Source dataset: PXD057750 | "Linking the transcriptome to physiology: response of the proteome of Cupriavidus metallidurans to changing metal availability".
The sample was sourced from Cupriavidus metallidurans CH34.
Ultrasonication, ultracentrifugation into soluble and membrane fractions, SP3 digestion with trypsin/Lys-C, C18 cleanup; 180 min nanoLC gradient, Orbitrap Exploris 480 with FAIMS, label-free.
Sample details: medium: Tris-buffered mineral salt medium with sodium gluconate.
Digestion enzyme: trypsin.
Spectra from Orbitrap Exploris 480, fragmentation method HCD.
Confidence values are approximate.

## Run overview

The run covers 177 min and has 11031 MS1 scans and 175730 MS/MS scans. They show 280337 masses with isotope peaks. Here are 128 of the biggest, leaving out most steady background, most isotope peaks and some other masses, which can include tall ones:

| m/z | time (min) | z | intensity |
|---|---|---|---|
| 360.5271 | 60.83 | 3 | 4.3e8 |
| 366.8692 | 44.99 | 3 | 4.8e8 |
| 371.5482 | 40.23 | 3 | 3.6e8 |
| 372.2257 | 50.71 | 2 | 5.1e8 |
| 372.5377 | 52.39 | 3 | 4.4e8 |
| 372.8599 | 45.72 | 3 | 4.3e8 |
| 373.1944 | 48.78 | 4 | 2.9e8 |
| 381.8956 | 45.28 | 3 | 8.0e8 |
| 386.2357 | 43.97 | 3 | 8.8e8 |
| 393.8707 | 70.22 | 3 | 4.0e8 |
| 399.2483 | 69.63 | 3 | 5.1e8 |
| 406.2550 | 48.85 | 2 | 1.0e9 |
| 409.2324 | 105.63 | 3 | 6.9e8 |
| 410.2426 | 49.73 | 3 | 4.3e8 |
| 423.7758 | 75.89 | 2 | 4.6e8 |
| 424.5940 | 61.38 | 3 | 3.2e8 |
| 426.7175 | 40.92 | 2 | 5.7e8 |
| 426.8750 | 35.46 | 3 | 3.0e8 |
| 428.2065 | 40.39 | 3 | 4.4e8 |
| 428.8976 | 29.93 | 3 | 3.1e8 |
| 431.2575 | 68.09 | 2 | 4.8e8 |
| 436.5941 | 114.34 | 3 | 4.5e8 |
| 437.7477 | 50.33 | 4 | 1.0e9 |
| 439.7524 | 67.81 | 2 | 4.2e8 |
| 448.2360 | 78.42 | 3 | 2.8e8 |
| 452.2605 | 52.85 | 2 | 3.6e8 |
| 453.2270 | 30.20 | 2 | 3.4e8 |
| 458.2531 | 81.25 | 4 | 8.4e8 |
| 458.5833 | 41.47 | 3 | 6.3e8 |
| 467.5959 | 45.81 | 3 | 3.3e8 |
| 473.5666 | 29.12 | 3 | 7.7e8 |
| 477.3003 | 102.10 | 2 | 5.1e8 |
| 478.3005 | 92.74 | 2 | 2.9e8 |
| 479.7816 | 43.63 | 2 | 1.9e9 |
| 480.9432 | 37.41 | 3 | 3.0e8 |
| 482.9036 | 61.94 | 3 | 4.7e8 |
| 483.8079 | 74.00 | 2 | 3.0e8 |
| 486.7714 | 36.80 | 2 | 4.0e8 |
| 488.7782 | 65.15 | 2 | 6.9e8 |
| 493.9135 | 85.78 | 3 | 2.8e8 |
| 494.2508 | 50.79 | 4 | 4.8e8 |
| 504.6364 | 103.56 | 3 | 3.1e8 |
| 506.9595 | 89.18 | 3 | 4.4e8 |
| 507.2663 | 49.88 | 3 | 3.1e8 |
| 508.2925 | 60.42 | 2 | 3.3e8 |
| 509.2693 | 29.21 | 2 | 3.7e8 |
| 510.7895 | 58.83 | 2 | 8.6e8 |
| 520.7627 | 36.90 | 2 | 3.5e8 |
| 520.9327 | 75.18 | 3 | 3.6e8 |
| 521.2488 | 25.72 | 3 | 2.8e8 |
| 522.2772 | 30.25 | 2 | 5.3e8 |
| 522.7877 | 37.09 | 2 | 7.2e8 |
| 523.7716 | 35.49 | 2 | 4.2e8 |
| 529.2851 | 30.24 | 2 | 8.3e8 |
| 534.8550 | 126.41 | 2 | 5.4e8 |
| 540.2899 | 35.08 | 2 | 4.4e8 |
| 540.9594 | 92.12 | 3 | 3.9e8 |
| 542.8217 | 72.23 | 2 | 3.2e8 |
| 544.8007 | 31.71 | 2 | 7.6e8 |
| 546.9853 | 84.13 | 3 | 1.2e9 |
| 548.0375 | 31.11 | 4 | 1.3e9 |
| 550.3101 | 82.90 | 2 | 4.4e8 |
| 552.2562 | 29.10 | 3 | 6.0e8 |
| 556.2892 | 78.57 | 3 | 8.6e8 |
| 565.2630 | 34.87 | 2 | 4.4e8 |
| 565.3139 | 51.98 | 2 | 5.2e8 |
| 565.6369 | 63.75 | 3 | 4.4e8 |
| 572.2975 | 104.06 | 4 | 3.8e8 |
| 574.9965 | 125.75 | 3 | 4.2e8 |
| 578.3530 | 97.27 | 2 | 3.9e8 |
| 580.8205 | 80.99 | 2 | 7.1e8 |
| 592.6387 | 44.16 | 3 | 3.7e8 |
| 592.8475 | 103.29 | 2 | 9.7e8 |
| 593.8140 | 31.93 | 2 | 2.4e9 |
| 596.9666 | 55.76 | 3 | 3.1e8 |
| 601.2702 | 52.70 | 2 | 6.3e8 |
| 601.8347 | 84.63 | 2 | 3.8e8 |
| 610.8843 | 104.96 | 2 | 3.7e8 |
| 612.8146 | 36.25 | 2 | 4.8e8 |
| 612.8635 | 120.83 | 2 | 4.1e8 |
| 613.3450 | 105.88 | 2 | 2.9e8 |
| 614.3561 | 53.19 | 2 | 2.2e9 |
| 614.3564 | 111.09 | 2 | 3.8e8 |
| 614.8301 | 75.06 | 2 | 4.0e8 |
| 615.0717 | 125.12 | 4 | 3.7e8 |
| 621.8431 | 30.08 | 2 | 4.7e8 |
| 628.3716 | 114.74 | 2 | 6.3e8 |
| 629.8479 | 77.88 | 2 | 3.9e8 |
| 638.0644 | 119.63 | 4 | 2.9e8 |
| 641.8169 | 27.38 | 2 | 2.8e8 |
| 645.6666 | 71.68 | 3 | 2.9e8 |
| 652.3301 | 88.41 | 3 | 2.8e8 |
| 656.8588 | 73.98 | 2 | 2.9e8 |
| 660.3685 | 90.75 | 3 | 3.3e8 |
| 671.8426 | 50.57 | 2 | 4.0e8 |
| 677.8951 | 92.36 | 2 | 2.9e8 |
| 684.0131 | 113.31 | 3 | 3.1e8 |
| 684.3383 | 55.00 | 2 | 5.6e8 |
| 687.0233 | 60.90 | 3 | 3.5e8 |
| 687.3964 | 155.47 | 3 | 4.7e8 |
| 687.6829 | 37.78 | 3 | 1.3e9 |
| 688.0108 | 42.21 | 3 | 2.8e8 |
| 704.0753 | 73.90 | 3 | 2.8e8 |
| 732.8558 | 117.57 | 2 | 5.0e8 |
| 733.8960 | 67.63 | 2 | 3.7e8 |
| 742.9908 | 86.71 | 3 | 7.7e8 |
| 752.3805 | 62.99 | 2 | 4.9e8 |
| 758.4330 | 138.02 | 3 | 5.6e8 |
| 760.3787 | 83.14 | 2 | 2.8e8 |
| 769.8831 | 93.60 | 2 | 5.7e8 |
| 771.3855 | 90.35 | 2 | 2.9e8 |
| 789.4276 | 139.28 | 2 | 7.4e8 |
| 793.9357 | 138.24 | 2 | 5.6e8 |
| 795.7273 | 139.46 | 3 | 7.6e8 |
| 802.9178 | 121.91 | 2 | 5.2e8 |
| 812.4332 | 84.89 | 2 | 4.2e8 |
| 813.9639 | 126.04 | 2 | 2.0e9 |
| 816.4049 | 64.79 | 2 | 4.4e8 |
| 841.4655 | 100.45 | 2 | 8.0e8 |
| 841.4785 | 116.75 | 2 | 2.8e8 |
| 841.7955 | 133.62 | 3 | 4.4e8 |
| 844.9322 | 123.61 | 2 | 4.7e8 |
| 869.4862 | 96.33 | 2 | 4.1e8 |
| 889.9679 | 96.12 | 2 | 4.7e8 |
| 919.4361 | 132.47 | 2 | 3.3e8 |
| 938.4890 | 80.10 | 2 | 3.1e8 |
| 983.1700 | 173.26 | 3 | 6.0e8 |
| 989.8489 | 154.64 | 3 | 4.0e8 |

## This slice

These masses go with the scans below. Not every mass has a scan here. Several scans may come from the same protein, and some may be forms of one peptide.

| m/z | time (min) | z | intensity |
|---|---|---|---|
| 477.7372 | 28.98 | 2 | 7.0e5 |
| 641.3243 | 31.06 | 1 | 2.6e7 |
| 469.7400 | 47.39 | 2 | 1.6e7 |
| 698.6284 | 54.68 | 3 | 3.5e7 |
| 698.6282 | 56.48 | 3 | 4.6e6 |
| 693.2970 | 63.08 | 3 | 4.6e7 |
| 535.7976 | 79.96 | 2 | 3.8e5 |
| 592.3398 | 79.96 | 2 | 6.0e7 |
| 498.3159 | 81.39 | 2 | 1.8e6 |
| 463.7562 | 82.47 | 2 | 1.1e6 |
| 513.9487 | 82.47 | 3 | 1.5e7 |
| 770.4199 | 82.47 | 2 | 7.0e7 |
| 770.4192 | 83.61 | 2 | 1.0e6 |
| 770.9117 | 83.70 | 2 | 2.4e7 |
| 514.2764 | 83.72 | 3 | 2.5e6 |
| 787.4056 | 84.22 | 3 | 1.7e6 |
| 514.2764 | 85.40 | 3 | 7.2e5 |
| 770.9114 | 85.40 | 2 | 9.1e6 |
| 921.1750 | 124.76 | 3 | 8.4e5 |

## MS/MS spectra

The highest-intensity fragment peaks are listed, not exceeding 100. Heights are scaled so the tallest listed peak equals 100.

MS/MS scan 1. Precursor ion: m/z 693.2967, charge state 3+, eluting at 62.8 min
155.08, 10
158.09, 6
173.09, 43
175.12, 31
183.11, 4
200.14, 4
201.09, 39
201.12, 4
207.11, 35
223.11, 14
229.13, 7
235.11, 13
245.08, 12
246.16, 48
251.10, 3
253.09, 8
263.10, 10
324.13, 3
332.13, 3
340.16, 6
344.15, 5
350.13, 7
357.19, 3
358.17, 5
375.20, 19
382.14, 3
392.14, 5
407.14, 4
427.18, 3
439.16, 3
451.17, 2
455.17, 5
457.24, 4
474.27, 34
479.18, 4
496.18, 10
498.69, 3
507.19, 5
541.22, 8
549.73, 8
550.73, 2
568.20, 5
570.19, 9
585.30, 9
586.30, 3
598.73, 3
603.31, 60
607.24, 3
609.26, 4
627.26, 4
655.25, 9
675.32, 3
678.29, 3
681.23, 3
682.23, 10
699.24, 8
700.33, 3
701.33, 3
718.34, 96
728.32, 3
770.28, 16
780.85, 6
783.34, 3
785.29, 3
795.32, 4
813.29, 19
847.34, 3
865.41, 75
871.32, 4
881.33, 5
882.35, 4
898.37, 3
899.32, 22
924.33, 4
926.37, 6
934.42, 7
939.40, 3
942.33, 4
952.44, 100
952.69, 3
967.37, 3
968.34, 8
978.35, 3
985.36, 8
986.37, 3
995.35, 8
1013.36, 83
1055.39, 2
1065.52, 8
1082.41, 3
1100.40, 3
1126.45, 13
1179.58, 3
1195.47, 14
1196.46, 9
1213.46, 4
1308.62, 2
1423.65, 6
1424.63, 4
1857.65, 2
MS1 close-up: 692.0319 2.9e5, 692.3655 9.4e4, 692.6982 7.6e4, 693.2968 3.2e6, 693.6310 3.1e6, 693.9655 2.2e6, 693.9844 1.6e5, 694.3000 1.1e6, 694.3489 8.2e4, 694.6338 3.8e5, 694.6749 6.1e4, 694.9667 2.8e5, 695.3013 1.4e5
Peak labels: y1 +R (175.12), y2 +A (246.16), y3 +E (375.20), y4 +V (474.27), y5 +E (603.31), y6 +D (718.34), y7 +F (865.41), y8 +S (952.44), y9 +I (1065.52), y13^2 (780.85), y16^2 +MGE (939.40), b2 +AE (201.09), b3 +M (332.13), b6 +GEH (655.25), b7 +D (770.28), b8 +E (899.32), b9 +N (1013.36), b10 +I (1126.45), b11^2 +S (607.24), y1-NH3 (158.09), y2-NH3 (229.13), y3-H2O (357.19), y3-NH3 (358.17), y4-NH3 (457.24), y5-H2O (585.30), y6-H2O (700.33), y8-H2O (934.42), b9-H2O (995.35), b11-H2O (1195.47), b11-NH3 (1196.46), b11-NH3^2 (598.73), a2 (173.09), a6 (627.26), a8 (871.32), internal IS-H2O (183.11), internal IS (201.12), internal SF-CO (207.11), internal SF (235.11), internal DE (245.08), internal HD (253.09), internal FD (263.10), internal GEH (324.13), internal DEV (344.15), internal SFD (350.13), internal EHD (382.14), internal FDE (392.14), internal GEHD (439.16), internal MGEH (455.17), internal SFDE (479.18), internal HDEN (496.18)
Assignment: AEMGEHDENISFDEVEAR, firm
From: Phosphoribosylaminoimidazole-succinocarboxamide synthase (purC, Q1LR36)

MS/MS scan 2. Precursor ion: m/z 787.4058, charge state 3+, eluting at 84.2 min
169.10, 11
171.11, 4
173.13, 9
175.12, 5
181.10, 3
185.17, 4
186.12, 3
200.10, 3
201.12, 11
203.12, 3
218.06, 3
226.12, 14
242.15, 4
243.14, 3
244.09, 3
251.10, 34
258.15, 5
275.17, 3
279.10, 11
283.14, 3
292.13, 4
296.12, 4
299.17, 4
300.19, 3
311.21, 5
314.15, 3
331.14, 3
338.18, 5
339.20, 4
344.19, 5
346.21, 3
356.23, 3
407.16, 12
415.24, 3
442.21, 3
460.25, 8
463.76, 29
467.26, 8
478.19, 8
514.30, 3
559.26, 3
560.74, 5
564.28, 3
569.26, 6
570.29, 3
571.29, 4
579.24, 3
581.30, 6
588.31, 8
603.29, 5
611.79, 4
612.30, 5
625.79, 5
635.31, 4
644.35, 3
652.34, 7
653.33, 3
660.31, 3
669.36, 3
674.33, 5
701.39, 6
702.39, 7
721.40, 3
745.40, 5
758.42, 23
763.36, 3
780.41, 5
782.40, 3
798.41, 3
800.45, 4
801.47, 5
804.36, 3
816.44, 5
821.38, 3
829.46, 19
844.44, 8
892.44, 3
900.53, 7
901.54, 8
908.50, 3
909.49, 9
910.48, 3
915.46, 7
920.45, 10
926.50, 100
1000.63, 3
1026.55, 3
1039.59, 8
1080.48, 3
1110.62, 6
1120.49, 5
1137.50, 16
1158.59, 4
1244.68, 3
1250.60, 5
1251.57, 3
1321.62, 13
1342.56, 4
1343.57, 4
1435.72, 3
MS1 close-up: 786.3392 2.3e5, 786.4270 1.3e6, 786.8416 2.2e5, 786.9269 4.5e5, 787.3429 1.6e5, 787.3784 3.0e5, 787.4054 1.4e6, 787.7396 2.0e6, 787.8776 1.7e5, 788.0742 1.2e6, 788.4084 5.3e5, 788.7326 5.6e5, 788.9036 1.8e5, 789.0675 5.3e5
Peak labels: y2 +QK (275.17), y3 +A (346.21), y4 +N (460.25), y5 +Q (588.31), y6 +L (701.39), y7 +G (758.42), y8 +A (829.46), y8^2 (415.24), y9 +P (926.50), y9^2 (463.76), y10 +L (1039.59), y11 +A (1110.62), b2 +DY (279.10), b3 +Q (407.16), b4 +A (478.19), b5 +T (579.24), b7 +GK[Carbamidomethyl] (821.38), b8 +V (920.45), b9 +C[Carbamidomethyl] (1080.48), b10 +G (1137.50), b10^2 (569.26), b11 +I (1250.60), b11^2 (625.79), b12 +A (1321.62), y2-NH3 (258.15), y5-NH3 (571.29), y9-NH3 (909.49), b7-NH3 (804.36), b10-NH3 (1120.49), b10-NH3^2 (560.74), a2 (251.10), internal PA (169.10), internal GI (171.11), internal QA (200.10), internal C[Carbamidomethyl]G (218.06), internal PAG (226.12), internal LQ (242.15), internal GK[Carbamidomethyl] (243.14), internal YQ (292.13), internal GLQ (299.17), internal QNA (314.15), internal C[Carbamidomethyl]GI (331.14), internal LPAG (339.20), internal TGK[Carbamidomethyl] (344.19), internal PAGLQ (467.26), internal PAGLQN (581.30)
Assignment: DYQATGK[Carbamidomethyl]VC[Carbamidomethyl]GIALPAGLQNAQK, fair
From: Phosphoribosylaminoimidazole-succinocarboxamide synthase (purC, Q1LR36), if the peptide is right

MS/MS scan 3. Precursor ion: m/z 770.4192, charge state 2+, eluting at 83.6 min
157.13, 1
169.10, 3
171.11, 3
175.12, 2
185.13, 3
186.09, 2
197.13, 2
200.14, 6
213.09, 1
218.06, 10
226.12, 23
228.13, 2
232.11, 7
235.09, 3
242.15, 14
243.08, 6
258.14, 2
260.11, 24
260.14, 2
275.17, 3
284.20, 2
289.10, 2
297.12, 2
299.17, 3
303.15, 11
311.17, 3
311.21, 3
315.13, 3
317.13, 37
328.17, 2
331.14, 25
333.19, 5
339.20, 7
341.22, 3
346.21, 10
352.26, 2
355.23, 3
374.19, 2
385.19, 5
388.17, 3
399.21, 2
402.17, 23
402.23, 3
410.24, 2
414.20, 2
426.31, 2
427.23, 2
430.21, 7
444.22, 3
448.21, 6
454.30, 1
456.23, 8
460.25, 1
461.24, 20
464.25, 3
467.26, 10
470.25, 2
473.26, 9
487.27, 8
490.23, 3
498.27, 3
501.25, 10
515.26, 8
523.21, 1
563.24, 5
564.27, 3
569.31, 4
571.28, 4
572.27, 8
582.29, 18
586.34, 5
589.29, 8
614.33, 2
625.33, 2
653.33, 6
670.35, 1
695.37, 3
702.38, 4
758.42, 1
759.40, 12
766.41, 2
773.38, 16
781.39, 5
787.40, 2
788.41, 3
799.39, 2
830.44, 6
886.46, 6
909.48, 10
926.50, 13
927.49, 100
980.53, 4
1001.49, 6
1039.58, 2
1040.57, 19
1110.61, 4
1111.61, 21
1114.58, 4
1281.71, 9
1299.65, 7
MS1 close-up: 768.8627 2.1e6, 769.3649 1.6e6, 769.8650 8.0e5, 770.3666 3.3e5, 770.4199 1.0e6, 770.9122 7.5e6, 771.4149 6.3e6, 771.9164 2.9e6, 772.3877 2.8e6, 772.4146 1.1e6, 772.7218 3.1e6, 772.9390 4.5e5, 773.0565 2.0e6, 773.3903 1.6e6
Peak labels: y2 +QK (275.17), y3 +A (346.21), y4 +N (460.25), y7 +GLQ (758.42), y9 +PA (926.50), y10 +L (1039.58), b2 +VC[Carbamidomethyl] (260.11), b3 +G (317.13), b4 +I (430.21), b5 +A (501.25), b6 +L (614.33), y2-NH3 (258.14), y5-NH3 (571.28), y9-NH3 (909.48), a2 (232.11), a5 (473.26), a6 (586.34)
Assignment: VC[Carbamidomethyl]GIALPAGLQNAQK, firm
From: Phosphoribosylaminoimidazole-succinocarboxamide synthase (purC, Q1LR36)

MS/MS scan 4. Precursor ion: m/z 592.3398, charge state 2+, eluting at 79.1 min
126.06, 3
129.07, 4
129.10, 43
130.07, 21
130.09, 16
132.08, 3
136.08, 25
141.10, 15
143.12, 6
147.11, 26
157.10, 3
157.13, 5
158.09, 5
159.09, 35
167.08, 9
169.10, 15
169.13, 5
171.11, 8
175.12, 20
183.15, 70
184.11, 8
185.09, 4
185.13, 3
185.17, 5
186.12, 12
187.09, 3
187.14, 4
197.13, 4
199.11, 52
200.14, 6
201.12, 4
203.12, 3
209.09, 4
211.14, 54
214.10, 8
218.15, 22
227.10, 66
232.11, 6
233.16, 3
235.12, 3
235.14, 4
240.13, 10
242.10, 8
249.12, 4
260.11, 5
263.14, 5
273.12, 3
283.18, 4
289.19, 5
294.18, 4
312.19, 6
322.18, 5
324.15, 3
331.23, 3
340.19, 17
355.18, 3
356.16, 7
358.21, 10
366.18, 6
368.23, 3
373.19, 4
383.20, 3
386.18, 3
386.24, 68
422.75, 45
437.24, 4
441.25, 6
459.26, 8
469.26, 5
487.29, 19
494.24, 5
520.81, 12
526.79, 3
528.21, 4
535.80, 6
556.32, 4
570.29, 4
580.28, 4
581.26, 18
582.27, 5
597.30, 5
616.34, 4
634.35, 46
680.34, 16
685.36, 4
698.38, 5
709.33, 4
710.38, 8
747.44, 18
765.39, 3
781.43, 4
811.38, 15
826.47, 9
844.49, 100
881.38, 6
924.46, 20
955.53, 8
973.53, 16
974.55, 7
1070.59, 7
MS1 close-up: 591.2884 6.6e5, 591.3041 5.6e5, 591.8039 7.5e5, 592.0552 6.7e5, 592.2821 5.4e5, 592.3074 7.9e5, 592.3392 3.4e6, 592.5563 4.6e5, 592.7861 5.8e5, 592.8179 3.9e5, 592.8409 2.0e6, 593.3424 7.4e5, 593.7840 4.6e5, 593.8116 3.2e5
Peak labels: y1 +K (147.11), y2 +A (218.15), y3 +A (289.19), y4 +P (386.24), y5 +T (487.29), y6 +F (634.35), y7 +I (747.44), y8 +P (844.49), y8^2 (422.75), y9 +E (973.53), y10 +P (1070.59), y10^2 (535.80), b2 +LP (211.14), b3 +E (340.19), b4 +P (437.24), y1-H2O (129.10), y1-NH3 (130.09), y2-H2O (200.14), y2-NH3 (201.12), y4-H2O (368.23), y5-H2O^2 (235.14), y6-H2O (616.34), y9-H2O (955.53), y10-H2O^2 (526.79), b3-H2O (322.18), a2 (183.15), a3 (312.19), internal PA-CO (141.10), internal PA (169.10), internal TP-CO (171.11), internal TP (199.11), internal PE-H2O (209.09), internal PE (227.10), internal PAA (240.13), internal FT (249.12), internal PEP (324.15), internal PIF (358.21), internal PIFT (459.26), internal PEPIFT (685.36)
Assignment: LPEPIFTPAAK, firm
From: Phosphoribosylaminoimidazole-succinocarboxamide synthase (purC, Q1LR36)
Probable second peptide in the scan: QMLMVSGFDR, 2+, precursor 592.28. Ions: y1 (175.12), b2 (260.11), b3 (373.19), y4 (494.24), y6 (680.34), y7 (811.38), y8 (924.46)

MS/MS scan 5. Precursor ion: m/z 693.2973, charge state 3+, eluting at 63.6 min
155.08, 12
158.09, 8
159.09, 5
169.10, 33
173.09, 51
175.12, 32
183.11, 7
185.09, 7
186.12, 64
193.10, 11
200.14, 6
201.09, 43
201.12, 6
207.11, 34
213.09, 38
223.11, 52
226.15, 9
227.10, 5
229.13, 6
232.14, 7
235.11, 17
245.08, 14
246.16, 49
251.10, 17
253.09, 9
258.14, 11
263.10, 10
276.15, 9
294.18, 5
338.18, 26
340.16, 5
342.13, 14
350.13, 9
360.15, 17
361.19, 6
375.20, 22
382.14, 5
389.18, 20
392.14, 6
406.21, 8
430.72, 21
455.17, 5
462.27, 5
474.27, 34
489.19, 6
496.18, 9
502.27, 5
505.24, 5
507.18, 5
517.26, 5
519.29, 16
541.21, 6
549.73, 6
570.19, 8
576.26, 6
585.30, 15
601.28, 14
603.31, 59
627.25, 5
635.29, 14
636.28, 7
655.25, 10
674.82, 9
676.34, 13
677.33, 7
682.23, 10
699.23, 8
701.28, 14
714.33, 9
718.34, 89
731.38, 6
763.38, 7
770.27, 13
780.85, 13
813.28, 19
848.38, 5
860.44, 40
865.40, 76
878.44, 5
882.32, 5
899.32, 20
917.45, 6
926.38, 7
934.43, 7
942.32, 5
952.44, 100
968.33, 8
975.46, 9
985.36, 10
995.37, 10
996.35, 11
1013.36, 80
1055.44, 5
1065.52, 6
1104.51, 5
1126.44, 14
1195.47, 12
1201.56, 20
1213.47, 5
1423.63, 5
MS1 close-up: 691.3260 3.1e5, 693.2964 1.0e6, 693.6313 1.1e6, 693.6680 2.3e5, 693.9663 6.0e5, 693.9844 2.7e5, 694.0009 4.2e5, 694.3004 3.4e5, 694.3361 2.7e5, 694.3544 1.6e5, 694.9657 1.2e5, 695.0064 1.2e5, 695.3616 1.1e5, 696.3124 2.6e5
Same precursor as scan 1. Recurring here: scan 1's y3, y4, y5, y6, y7, y8, y9 and y13^2.
Peak labels: y1 +R (175.12), y2 +A (246.16), y3 +E (375.20), y4 +V (474.27), y5 +E (603.31), y6 +D (718.34), y7 +F (865.40), y8 +S (952.44), y9 +I (1065.52), y12 +DEN (1423.63), y13^2 +H (780.85), b2 +AE (201.09), b6 (655.25), b7 +D (770.27), b8 +E (899.32), b9 +N (1013.36), b10 +I (1126.44), b11 +S (1213.47), y1-NH3 (158.09), y2-NH3 (229.13), y5-H2O (585.30), y7-NH3 (848.38), y8-H2O (934.43), b11-H2O (1195.47), a2 (173.09), a6 (627.25), a9 (985.36), internal IS-H2O (183.11), internal IS (201.12), internal SF-CO (207.11), internal SF (235.11), internal DE (245.08), internal HD (253.09), internal FD (263.10), internal SFD (350.13), internal EHD (382.14), internal FDE (392.14), internal MGEH (455.17), internal HDEN (496.18)
Assignment: AEMGEHDENISFDEVEAR, firm
From: Phosphoribosylaminoimidazole-succinocarboxamide synthase (purC, Q1LR36)

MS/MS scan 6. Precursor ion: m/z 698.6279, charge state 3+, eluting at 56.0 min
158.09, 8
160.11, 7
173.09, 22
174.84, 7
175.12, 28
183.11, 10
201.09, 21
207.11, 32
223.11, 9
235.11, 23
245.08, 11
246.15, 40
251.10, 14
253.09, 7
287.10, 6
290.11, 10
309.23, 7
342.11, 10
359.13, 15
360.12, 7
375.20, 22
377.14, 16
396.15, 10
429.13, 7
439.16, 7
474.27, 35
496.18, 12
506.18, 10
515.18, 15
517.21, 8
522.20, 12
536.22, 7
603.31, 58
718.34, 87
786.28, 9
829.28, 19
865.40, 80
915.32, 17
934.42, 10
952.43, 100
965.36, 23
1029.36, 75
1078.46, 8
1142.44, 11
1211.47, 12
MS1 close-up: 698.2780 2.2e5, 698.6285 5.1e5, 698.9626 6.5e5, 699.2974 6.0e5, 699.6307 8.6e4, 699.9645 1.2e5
Relative to scan 5, this peptide measures about 15.99 Da heavier. Recurring here: scan 5's y1, y2, y3, y4, y5, y6, y7 and y8. Moved by the same mass: scan 5's b7 to 786.28, b9 to 1029.36, b10 to 1142.44.
Peak labels: y1 +R (175.12), y2 +A (246.15), y3 +E (375.20), y4 +V (474.27), y5 +E (603.31), y6 +D (718.34), y7 +F (865.40), y8 +S (952.43), b2 +AE (201.09), b7 (786.28), b9 +EN (1029.36), b9^2 (515.18), b10 +I (1142.44), y1-NH3 (158.09), y8-H2O (934.42), b9-CH4SO (965.36), b9-H2O^2 (506.18), b11-H2O (1211.47), a2 (173.09), internal SF-CO (207.11), internal SF (235.11), internal DE (245.08), internal HDEN (496.18)
Assignment: AEM[Oxidation]GEHDENISFDEVEAR, firm
From: Phosphoribosylaminoimidazole-succinocarboxamide synthase (purC, Q1LR36)

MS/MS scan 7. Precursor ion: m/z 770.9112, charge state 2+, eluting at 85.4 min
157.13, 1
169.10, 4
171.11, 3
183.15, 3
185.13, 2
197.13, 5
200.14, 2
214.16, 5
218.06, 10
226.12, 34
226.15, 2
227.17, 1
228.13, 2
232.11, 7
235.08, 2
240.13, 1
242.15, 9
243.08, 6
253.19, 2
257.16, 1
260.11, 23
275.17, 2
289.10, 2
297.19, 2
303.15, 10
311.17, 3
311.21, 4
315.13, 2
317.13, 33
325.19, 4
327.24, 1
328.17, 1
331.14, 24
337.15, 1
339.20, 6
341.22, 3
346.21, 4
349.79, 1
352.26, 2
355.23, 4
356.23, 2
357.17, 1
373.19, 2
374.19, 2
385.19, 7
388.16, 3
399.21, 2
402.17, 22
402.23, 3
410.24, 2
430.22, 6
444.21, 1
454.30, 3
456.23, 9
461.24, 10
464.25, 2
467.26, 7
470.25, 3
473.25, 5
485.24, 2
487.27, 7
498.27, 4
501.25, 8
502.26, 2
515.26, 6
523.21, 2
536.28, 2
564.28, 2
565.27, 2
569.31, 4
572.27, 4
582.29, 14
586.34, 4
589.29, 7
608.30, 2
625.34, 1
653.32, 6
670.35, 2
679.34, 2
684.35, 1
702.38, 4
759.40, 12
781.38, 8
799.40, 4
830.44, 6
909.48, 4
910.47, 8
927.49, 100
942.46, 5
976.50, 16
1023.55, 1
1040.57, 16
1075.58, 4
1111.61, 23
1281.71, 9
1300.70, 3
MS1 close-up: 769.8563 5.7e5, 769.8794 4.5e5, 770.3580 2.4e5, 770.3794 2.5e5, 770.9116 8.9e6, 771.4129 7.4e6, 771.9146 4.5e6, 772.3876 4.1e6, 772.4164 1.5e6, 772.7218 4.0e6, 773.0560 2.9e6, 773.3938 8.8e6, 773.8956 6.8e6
Against scan 3, the neutral mass is about 0.98 Da heavier. Shared peaks include that scan's b2, b3, b4, b5, y2 and y3. Shifted by that mass: scan 3's y4 to 461.24, y7 to 759.40, y9 to 927.49, y10 to 1040.57.
Peak labels: y2 +QK (275.17), y3 +A (346.21), y4 +N[Deamidated] (461.24), y5 +Q (589.29), y6 +L (702.38), y7 +G (759.40), y8 +A (830.44), y9 +P (927.49), y9^2 (464.25), y10 +L (1040.57), y11 +A (1111.61), y13 +GI (1281.71), b2 +VC[Carbamidomethyl] (260.11), b3 +G (317.13), b4 +I (430.22), b5 +A (501.25), y2-H2O (257.16), y4-NH3 (444.21), y5-NH3 (572.27), y9-NH3 (910.47), y10-NH3 (1023.55), a2 (232.11), a5 (473.25), internal IA-CO (157.13), internal PA (169.10), internal GI (171.11), internal IA (185.13), internal LQ-CO (214.16), internal C[Carbamidomethyl]G (218.06), internal PAG (226.12), internal LQ (242.15), internal QN[Deamidated]A (315.13), internal C[Carbamidomethyl]GI (331.14), internal LPAG (339.20), internal GIAL (355.23), internal PAGLQ (467.26), internal PAGLQN[Deamidated] (582.29)
Assignment: VC[Carbamidomethyl]GIALPAGLQN[Deamidated]AQK, firm
From: Phosphoribosylaminoimidazole-succinocarboxamide synthase (purC, Q1LR36)

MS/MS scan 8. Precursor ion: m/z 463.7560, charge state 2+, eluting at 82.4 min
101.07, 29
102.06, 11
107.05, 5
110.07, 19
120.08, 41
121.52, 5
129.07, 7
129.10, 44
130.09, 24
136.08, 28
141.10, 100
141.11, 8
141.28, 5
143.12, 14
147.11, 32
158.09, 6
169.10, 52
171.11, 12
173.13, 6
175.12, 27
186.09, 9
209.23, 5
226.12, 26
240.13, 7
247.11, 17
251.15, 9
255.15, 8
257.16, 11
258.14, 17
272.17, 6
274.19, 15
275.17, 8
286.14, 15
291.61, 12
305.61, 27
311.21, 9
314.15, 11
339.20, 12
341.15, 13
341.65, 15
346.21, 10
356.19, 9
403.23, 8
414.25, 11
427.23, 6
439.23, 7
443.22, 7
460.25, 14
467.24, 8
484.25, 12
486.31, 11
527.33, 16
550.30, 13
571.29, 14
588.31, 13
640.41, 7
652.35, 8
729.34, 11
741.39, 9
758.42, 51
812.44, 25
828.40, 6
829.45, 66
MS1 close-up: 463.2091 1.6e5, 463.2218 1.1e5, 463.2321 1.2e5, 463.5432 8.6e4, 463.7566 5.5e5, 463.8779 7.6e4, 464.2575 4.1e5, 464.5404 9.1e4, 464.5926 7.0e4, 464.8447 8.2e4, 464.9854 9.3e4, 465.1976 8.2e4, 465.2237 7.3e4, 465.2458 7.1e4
Compared with scan 3, this peptide measures about 613.33 Da lighter. The peaks in common include scan 3's y2, y3, y4 and y7.
Peak labels: y1 +K (147.11), y2 +Q (275.17), y3 +A (346.21), y4 +N (460.25), y5 +Q (588.31), y7 +GL (758.42), y8 +A (829.45), b2 +PA (169.10), b3 +G (226.12), b4 +L (339.20), b7 +QNA (652.35), y1-H2O (129.10), y1-NH3 (130.09), y2-H2O (257.16), y2-NH3 (258.14), y4-NH3 (443.22), y5-NH3 (571.29), y5-NH3^2 (286.14), y7-NH3 (741.39), a2 (141.10), a4 (311.21), internal AG (129.07), internal GL-CO (143.12), internal NA-CO (158.09), internal GL (171.11), internal NA (186.09), internal QNA (314.15), internal LQN (356.19), internal LQNA (427.23), imm Q (101.07)
Assignment: PAGLQNAQK, firm
From: Phosphoribosylaminoimidazole-succinocarboxamide synthase (purC, Q1LR36)

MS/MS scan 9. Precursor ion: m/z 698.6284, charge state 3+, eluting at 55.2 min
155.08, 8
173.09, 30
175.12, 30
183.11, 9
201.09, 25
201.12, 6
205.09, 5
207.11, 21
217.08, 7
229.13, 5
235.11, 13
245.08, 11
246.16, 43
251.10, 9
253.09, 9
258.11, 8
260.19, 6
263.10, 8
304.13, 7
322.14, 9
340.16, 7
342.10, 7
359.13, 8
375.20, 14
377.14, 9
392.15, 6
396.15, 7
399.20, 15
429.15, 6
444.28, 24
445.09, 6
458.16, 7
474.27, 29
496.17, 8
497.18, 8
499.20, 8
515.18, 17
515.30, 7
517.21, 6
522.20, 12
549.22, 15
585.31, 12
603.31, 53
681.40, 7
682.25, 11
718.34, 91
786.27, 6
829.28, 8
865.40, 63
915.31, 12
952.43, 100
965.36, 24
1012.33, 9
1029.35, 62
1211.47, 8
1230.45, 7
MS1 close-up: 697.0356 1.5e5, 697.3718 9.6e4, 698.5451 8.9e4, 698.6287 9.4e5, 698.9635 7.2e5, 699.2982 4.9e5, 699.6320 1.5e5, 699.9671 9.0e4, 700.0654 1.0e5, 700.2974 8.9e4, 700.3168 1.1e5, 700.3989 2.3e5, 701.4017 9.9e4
Same precursor as scan 6. The peaks in common include that scan's y1, y2, y3, y4, y5, y6, y7 and y8.
Peak labels: y1 +R (175.12), y2 +A (246.16), y3 +E (375.20), y4 +V (474.27), y5 +E (603.31), y6 +D (718.34), y7 +F (865.40), y8 +S (952.43), b2 +AE (201.09), b7 (786.27), b8 +E (915.31), b8^2 (458.16), b9 +N (1029.35), b9^2 (515.18), y2-NH3 (229.13), b9-CH4SO (965.36), b9-NH3 (1012.33), b11-H2O (1211.47), a2 (173.09), internal IS-H2O (183.11), internal IS (201.12), internal SF-CO (207.11), internal DE-CO (217.08), internal SF (235.11), internal DE (245.08), internal HD (253.09), internal FD (263.10), internal FDE (392.15), internal HDEN (496.17)
Assignment: AEM[Oxidation]GEHDENISFDEVEAR, firm
From: Phosphoribosylaminoimidazole-succinocarboxamide synthase (purC, Q1LR36)

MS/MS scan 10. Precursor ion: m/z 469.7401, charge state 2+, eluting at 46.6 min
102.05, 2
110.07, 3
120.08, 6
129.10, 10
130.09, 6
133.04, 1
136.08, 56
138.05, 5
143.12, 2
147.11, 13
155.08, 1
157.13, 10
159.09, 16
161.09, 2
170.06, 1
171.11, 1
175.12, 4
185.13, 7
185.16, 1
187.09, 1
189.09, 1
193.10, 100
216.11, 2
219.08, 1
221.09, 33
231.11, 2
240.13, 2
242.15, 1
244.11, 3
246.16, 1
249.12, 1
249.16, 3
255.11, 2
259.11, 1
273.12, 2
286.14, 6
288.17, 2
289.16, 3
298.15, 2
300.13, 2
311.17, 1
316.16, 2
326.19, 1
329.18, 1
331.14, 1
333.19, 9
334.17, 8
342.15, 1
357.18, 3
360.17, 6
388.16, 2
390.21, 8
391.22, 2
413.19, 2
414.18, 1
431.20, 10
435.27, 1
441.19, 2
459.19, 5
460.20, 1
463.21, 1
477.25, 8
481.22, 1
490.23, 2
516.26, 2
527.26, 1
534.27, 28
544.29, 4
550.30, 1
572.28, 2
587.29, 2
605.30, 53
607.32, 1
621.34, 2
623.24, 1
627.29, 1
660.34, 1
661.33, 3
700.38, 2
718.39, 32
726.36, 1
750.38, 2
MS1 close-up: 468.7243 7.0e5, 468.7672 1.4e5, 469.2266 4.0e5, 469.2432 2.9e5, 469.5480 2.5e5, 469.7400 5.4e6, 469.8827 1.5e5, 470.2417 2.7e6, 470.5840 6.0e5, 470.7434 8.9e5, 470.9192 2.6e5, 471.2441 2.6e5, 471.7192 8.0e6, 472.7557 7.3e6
Peak labels: y1 +K (147.11), y2 +W (333.19), y3 +G (390.21), y4 +S (477.25), y5 +G (534.27), y6 +A (605.30), y7 +L (718.39), b2 +GY (221.09), b3 +L (334.17), y1-H2O (129.10), y1-NH3 (130.09), y5-H2O (516.26), y6-H2O (587.29), y7-H2O (700.38), b3-H2O (316.16), a2 (193.10), internal LA-CO (157.13), internal LA (185.13), internal GW-CO (216.11), internal LAG (242.15), internal GW (244.11), internal AGSG (273.12), internal LAGS (329.18), internal SGW (331.14), internal GSGW (388.16), imm Y (136.08), imm W (159.09)
Assignment: GYLAGSGWK, firm
From: Phosphoribosylaminoimidazole-succinocarboxamide synthase (purC, Q1LR36)

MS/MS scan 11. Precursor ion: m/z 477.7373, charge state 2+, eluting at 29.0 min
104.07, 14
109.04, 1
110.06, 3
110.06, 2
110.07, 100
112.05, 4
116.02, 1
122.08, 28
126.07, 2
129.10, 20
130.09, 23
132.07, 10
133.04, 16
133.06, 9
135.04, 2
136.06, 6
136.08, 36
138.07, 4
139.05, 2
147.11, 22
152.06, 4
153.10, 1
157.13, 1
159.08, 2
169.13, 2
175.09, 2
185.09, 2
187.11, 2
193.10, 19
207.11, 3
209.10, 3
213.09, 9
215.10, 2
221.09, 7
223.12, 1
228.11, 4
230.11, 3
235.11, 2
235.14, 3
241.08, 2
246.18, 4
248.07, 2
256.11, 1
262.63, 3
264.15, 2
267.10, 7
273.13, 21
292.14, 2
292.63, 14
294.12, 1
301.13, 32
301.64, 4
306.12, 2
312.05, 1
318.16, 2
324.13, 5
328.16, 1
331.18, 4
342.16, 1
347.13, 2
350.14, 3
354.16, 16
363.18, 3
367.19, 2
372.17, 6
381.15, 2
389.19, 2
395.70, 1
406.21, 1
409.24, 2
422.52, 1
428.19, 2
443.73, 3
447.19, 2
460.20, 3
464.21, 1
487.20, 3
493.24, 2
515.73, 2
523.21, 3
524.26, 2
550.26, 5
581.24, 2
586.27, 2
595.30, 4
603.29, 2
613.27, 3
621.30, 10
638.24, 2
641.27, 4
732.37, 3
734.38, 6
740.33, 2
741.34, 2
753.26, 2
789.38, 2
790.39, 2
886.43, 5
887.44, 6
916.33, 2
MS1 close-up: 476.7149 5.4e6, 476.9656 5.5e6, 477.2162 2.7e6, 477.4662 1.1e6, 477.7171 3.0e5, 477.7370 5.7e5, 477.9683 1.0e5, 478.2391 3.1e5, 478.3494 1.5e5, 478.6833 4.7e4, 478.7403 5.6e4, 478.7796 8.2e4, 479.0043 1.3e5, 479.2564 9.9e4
Relative to scan 10, the neutral mass is about 15.99 Da heavier. The peaks in common include scan 10's b2 and y1. Shifted by that mass: scan 10's y3 to 406.21, y4 to 493.24, y5 to 550.26, y6 to 621.30, y7 to 734.38.
Peak labels: y1 +K (147.11), y3 +GW[Oxidation] (406.21), y4 +S (493.24), y5 +G (550.26), y6 +A (621.30), y7 +L (734.38), b2 +GY (221.09), y1-H2O (129.10), y1-NH3 (130.09), y2-H2O (331.18), y6-H2O (603.29), a2 (193.10), internal SGW[Oxidation] (347.13), imm Y (136.08)
Assignment: GYLAGSGW[Oxidation]K, fair
From: Phosphoribosylaminoimidazole-succinocarboxamide synthase (purC, Q1LR36), if the peptide is right

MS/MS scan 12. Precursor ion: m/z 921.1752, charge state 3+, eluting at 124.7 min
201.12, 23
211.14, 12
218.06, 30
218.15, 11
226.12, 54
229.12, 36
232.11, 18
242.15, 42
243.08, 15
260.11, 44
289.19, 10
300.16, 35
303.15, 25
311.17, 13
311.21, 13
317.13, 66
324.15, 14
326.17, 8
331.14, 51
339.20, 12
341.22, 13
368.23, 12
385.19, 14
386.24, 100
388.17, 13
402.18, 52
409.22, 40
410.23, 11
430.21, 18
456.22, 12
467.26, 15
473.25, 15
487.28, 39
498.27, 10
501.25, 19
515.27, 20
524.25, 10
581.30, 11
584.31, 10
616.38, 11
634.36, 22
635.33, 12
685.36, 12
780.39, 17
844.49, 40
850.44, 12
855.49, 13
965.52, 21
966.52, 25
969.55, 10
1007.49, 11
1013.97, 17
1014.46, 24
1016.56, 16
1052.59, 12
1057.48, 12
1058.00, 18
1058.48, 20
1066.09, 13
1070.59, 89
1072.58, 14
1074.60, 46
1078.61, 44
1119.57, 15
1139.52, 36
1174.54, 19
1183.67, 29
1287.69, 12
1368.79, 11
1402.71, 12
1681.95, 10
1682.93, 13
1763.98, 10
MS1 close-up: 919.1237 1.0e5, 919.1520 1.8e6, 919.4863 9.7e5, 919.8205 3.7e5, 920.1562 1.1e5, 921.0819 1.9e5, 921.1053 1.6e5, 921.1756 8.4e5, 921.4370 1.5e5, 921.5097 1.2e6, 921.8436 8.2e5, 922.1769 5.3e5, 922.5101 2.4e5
Against scan 3, the neutral mass is about 1221.68 Da heavier. Recurring here: that scan's b2, b3, b4 and b5.
Peak labels: y2 +AK (218.15), y3 +A (289.19), y4 +P (386.24), y6 +FT (634.36), y8 +PI (844.49), y10 +PE (1070.59), y11 +L (1183.67), y12 +K[Carbamidomethyl] (1368.79), y20^2 (1074.60), b2 +VC[Carbamidomethyl] (260.11), b3 +G (317.13), b4 +I (430.21), b5 +A (501.25), y2-NH3 (201.12), y4-H2O (368.23), y10-H2O (1052.59), y20-NH3^2 (1066.09), a2 (232.11), a5 (473.25), internal PAG (226.12), internal GIA (242.15), internal PEP (324.15), internal C[Carbamidomethyl]GI (331.14), internal LPAG (339.20), internal C[Carbamidomethyl]GIA (402.18), internal PAGLQ (467.26), internal PEPIF (584.31), internal PEPIFT (685.36)
Assignment: VC[Carbamidomethyl]GIALPAGLQNAQK[Carbamidomethyl]LPEPIFTPAAK, good
From: Phosphoribosylaminoimidazole-succinocarboxamide synthase (purC, Q1LR36)

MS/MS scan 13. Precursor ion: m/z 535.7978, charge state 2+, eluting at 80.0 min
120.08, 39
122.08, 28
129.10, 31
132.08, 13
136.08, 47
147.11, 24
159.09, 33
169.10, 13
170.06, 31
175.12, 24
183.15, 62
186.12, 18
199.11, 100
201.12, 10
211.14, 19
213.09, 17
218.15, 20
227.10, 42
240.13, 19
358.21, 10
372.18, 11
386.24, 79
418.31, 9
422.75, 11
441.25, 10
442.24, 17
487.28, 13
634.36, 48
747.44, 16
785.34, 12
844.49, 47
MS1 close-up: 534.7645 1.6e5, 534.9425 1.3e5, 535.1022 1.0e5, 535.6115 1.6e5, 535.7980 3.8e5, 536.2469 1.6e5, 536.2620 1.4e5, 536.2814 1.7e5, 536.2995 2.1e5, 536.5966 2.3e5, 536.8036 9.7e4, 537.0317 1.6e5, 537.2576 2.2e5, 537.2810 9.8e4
Relative to scan 4, this peptide measures about 113.08 Da lighter. The two peak together, so the shorter may have broken off the longer in the ion source. The peaks in common include that scan's y1, y2, y4, y5, y6, y7, y8 and y8^2. Moved by the same mass: scan 4's b3 to 227.10 (b2 here).
Peak labels: y1 +K (147.11), y2 +A (218.15), y4 +PA (386.24), y5 +T (487.28), y6 +F (634.36), y7 +I (747.44), y8 +P (844.49), y8^2 (422.75), b2 +PE (227.10), y1-H2O (129.10), y2-NH3 (201.12), a2 (199.11), internal PA (169.10), internal PI-CO (183.15), internal PI (211.14), internal PAA (240.13), internal PIF (358.21), imm F (120.08)
Assignment: PEPIFTPAAK, firm
From: Phosphoribosylaminoimidazole-succinocarboxamide synthase (purC, Q1LR36)

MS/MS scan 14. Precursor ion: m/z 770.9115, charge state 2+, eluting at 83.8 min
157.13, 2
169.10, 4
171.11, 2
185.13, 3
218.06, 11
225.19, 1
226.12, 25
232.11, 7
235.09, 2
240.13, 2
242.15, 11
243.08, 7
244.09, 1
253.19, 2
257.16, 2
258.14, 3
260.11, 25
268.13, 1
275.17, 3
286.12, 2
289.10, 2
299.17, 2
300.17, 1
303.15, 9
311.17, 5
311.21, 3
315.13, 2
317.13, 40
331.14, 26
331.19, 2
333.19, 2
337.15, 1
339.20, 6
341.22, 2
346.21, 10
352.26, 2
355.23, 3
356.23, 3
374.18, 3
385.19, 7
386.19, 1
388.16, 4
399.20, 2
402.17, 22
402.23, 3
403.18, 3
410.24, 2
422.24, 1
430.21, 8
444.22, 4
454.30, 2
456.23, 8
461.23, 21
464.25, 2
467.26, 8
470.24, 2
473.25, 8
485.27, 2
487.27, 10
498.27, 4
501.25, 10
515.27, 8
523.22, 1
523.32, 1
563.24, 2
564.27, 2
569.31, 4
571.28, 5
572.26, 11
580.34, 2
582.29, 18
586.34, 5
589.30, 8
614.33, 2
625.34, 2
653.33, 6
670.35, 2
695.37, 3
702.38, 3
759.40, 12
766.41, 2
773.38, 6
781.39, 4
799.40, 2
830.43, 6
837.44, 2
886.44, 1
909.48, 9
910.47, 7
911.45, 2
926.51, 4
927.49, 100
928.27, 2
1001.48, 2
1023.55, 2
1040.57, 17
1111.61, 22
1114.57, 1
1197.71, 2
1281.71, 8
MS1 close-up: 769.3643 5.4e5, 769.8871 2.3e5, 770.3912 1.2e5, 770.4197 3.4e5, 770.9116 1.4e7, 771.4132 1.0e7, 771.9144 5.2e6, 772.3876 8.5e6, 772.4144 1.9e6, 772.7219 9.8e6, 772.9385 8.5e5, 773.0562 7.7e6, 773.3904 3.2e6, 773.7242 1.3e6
The same precursor as scan 7, but 2 min earlier. Shared peaks include that scan's y6, y7, y8, y9, y9^2, y10, y11 and y13.
Peak labels: y2 +QK (275.17), y3 +A (346.21), y4 +N[Deamidated] (461.23), y5 +Q (589.30), y6 +L (702.38), y7 +G (759.40), y8 +A (830.43), y9 +P (927.49), y9^2 (464.25), y10 +L (1040.57), y11 +A (1111.61), y13 +GI (1281.71), b2 +VC[Carbamidomethyl] (260.11), b3 +G (317.13), b4 +I (430.21), b5 +A (501.25), b6 +L (614.33), y2-H2O (257.16), y2-NH3 (258.14), y5-NH3 (572.26), y9-NH3 (910.47), y10-NH3 (1023.55), a2 (232.11), a5 (473.25), a6 (586.34), internal IA-CO (157.13), internal PA (169.10), internal GI (171.11), internal IA (185.13), internal C[Carbamidomethyl]G (218.06), internal PAG (226.12), internal LQ (242.15), internal QN[Deamidated] (244.09), internal GLQ (299.17), internal QN[Deamidated]A (315.13), internal C[Carbamidomethyl]GI (331.14), internal LPAG (339.20), internal GIAL (355.23), internal PAGLQ (467.26), internal PAGLQN[Deamidated] (582.29)
Assignment: VC[Carbamidomethyl]GIALPAGLQN[Deamidated]AQK, firm
From: Phosphoribosylaminoimidazole-succinocarboxamide synthase (purC, Q1LR36)

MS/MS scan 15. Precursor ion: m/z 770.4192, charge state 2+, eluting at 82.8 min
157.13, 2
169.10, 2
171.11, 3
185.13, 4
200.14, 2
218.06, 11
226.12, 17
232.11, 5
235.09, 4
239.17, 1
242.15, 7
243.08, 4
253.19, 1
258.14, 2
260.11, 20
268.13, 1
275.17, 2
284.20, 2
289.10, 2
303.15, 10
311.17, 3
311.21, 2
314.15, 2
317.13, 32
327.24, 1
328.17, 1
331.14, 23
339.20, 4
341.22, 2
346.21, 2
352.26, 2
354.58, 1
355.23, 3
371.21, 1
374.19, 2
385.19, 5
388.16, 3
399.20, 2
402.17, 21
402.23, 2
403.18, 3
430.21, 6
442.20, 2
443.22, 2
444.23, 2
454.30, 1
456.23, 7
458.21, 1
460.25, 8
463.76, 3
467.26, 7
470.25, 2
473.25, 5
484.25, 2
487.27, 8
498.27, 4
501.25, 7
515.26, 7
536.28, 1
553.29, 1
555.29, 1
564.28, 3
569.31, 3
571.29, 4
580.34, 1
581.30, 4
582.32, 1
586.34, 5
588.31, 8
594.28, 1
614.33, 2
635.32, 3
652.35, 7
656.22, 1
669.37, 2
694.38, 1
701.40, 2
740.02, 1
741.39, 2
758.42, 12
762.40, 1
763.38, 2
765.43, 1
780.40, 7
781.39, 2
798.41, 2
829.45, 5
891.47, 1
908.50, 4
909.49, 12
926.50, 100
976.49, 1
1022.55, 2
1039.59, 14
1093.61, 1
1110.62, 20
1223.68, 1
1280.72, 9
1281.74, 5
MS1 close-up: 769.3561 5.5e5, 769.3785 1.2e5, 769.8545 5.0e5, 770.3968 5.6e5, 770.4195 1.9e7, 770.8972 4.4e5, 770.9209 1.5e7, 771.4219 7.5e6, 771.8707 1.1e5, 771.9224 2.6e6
The same precursor as scan 3. The peaks in common include that scan's b5, b6, y2, y3, y4, y7, y9 and y10.
Peak labels: y2 +QK (275.17), y3 +A (346.21), y4 +N (460.25), y5 +Q (588.31), y6 +L (701.40), y7 +G (758.42), y8 +A (829.45), y9 +P (926.50), y9^2 (463.76), y10 +L (1039.59), y11 +A (1110.62), y13 +GI (1280.72), b2 +VC[Carbamidomethyl] (260.11), b3 +G (317.13), b4 +I (430.21), b5 +A (501.25), b6 +L (614.33), y2-NH3 (258.14), y4-NH3 (443.22), y5-NH3 (571.29), y7-NH3 (741.39), y9-NH3 (909.49), y10-NH3 (1022.55), y11-NH3 (1093.61), a2 (232.11), a5 (473.25), a6 (586.34), internal IA-CO (157.13), internal PA (169.10), internal GI (171.11), internal IA (185.13), internal C[Carbamidomethyl]G (218.06), internal PAG (226.12), internal LQ (242.15), internal QNA (314.15), internal C[Carbamidomethyl]GI (331.14), internal LPAG (339.20), internal GIAL (355.23), internal QNAQ (442.20), internal PAGLQ (467.26), internal PAGLQN (581.30)
Assignment: VC[Carbamidomethyl]GIALPAGLQNAQK, firm
From: Phosphoribosylaminoimidazole-succinocarboxamide synthase (purC, Q1LR36)

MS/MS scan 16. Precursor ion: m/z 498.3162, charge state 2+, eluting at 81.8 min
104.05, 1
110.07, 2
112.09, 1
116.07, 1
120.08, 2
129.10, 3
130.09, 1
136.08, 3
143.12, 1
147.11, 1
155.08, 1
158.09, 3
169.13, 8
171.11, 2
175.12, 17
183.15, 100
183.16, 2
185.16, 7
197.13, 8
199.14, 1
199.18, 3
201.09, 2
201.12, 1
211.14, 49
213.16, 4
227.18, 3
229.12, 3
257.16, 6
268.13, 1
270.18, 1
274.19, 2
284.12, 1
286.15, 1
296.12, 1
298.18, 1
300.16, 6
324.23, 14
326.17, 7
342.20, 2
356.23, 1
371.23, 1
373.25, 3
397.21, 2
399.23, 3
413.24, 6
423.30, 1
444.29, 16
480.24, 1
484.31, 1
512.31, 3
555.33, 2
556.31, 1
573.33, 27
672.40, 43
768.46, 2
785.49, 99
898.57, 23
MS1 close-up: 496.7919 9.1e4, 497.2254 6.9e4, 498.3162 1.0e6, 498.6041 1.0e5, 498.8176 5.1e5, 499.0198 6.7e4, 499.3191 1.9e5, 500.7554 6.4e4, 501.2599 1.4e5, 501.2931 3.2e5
Peak labels: y1 +R (175.12), y2 +V (274.19), y3 +V (373.25), y4 +A (444.29), y5 +E (573.33), y6 +V (672.40), y7 +L (785.49), y8 +I (898.57), b2 +PI (211.14), b3 +L (324.23), b4 +V (423.30), y1-NH3 (158.09), y2-NH3 (257.16), y3-NH3 (356.23), y5-H2O (555.33), y5-NH3 (556.31), y7-NH3 (768.46), a2 (183.15), internal AV-CO (143.12), internal AV (171.11), internal LV-CO (185.16), internal VV (199.14), internal IL-CO (199.18), internal EA (201.09), internal VE-CO (201.12), internal LV (213.16), internal IL (227.18), internal VE (229.12), internal AVV (270.18), internal VEA (300.16), internal LVE (342.20), internal LVEA (413.24), imm R-NH3 (112.09)
Assignment: PILVEAVVR, firm
From: Phosphoribosylaminoimidazole-succinocarboxamide synthase (purC, Q1LR36)

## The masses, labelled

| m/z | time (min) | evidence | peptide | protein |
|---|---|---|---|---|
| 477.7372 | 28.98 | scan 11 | GYLAGSGW[Oxidation]K (uncertain) | purC, if the peptide is right |
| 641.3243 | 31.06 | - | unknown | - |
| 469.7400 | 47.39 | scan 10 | GYLAGSGWK | purC |
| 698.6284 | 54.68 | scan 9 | AEM[Oxidation]GEHDENISFDEVEAR | purC |
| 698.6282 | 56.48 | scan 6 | AEM[Oxidation]GEHDENISFDEVEAR | purC |
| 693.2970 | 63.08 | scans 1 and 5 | AEMGEHDENISFDEVEAR | purC |
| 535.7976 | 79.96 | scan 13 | PEPIFTPAAK | purC |
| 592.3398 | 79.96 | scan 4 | LPEPIFTPAAK | purC |
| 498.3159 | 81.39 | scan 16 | PILVEAVVR | purC |
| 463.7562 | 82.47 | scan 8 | PAGLQNAQK | purC |
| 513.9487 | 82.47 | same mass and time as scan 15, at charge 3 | VC[Carbamidomethyl]GIALPAGLQNAQK | purC |
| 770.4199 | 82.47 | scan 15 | VC[Carbamidomethyl]GIALPAGLQNAQK | purC |
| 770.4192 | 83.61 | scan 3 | VC[Carbamidomethyl]GIALPAGLQNAQK | purC |
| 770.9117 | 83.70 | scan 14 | VC[Carbamidomethyl]GIALPAGLQN[Deamidated]AQK | purC |
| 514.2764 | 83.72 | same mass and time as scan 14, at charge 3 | VC[Carbamidomethyl]GIALPAGLQN[Deamidated]AQK | purC |
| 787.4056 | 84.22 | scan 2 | DYQATGK[Carbamidomethyl]VC[Carbamidomethyl]GIALPAGLQNAQK (uncertain) | purC, if the peptide is right |
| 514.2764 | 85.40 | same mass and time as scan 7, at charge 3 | VC[Carbamidomethyl]GIALPAGLQN[Deamidated]AQK | purC |
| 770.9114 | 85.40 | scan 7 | VC[Carbamidomethyl]GIALPAGLQN[Deamidated]AQK | purC |
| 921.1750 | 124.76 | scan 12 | VC[Carbamidomethyl]GIALPAGLQNAQK[Carbamidomethyl]LPEPIFTPAAK | purC |

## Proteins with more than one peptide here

- Scans 1, 3, 4, 5, 6, 7, 8, 9, 10, 12, 13, 14, 15 and 16: 8 peptides of Phosphoribosylaminoimidazole-succinocarboxamide synthase (purC, Q1LR36). These scans cover residues 106-123 and 131-174 of its 302 residues. Scans 2 and 11 may belong here too.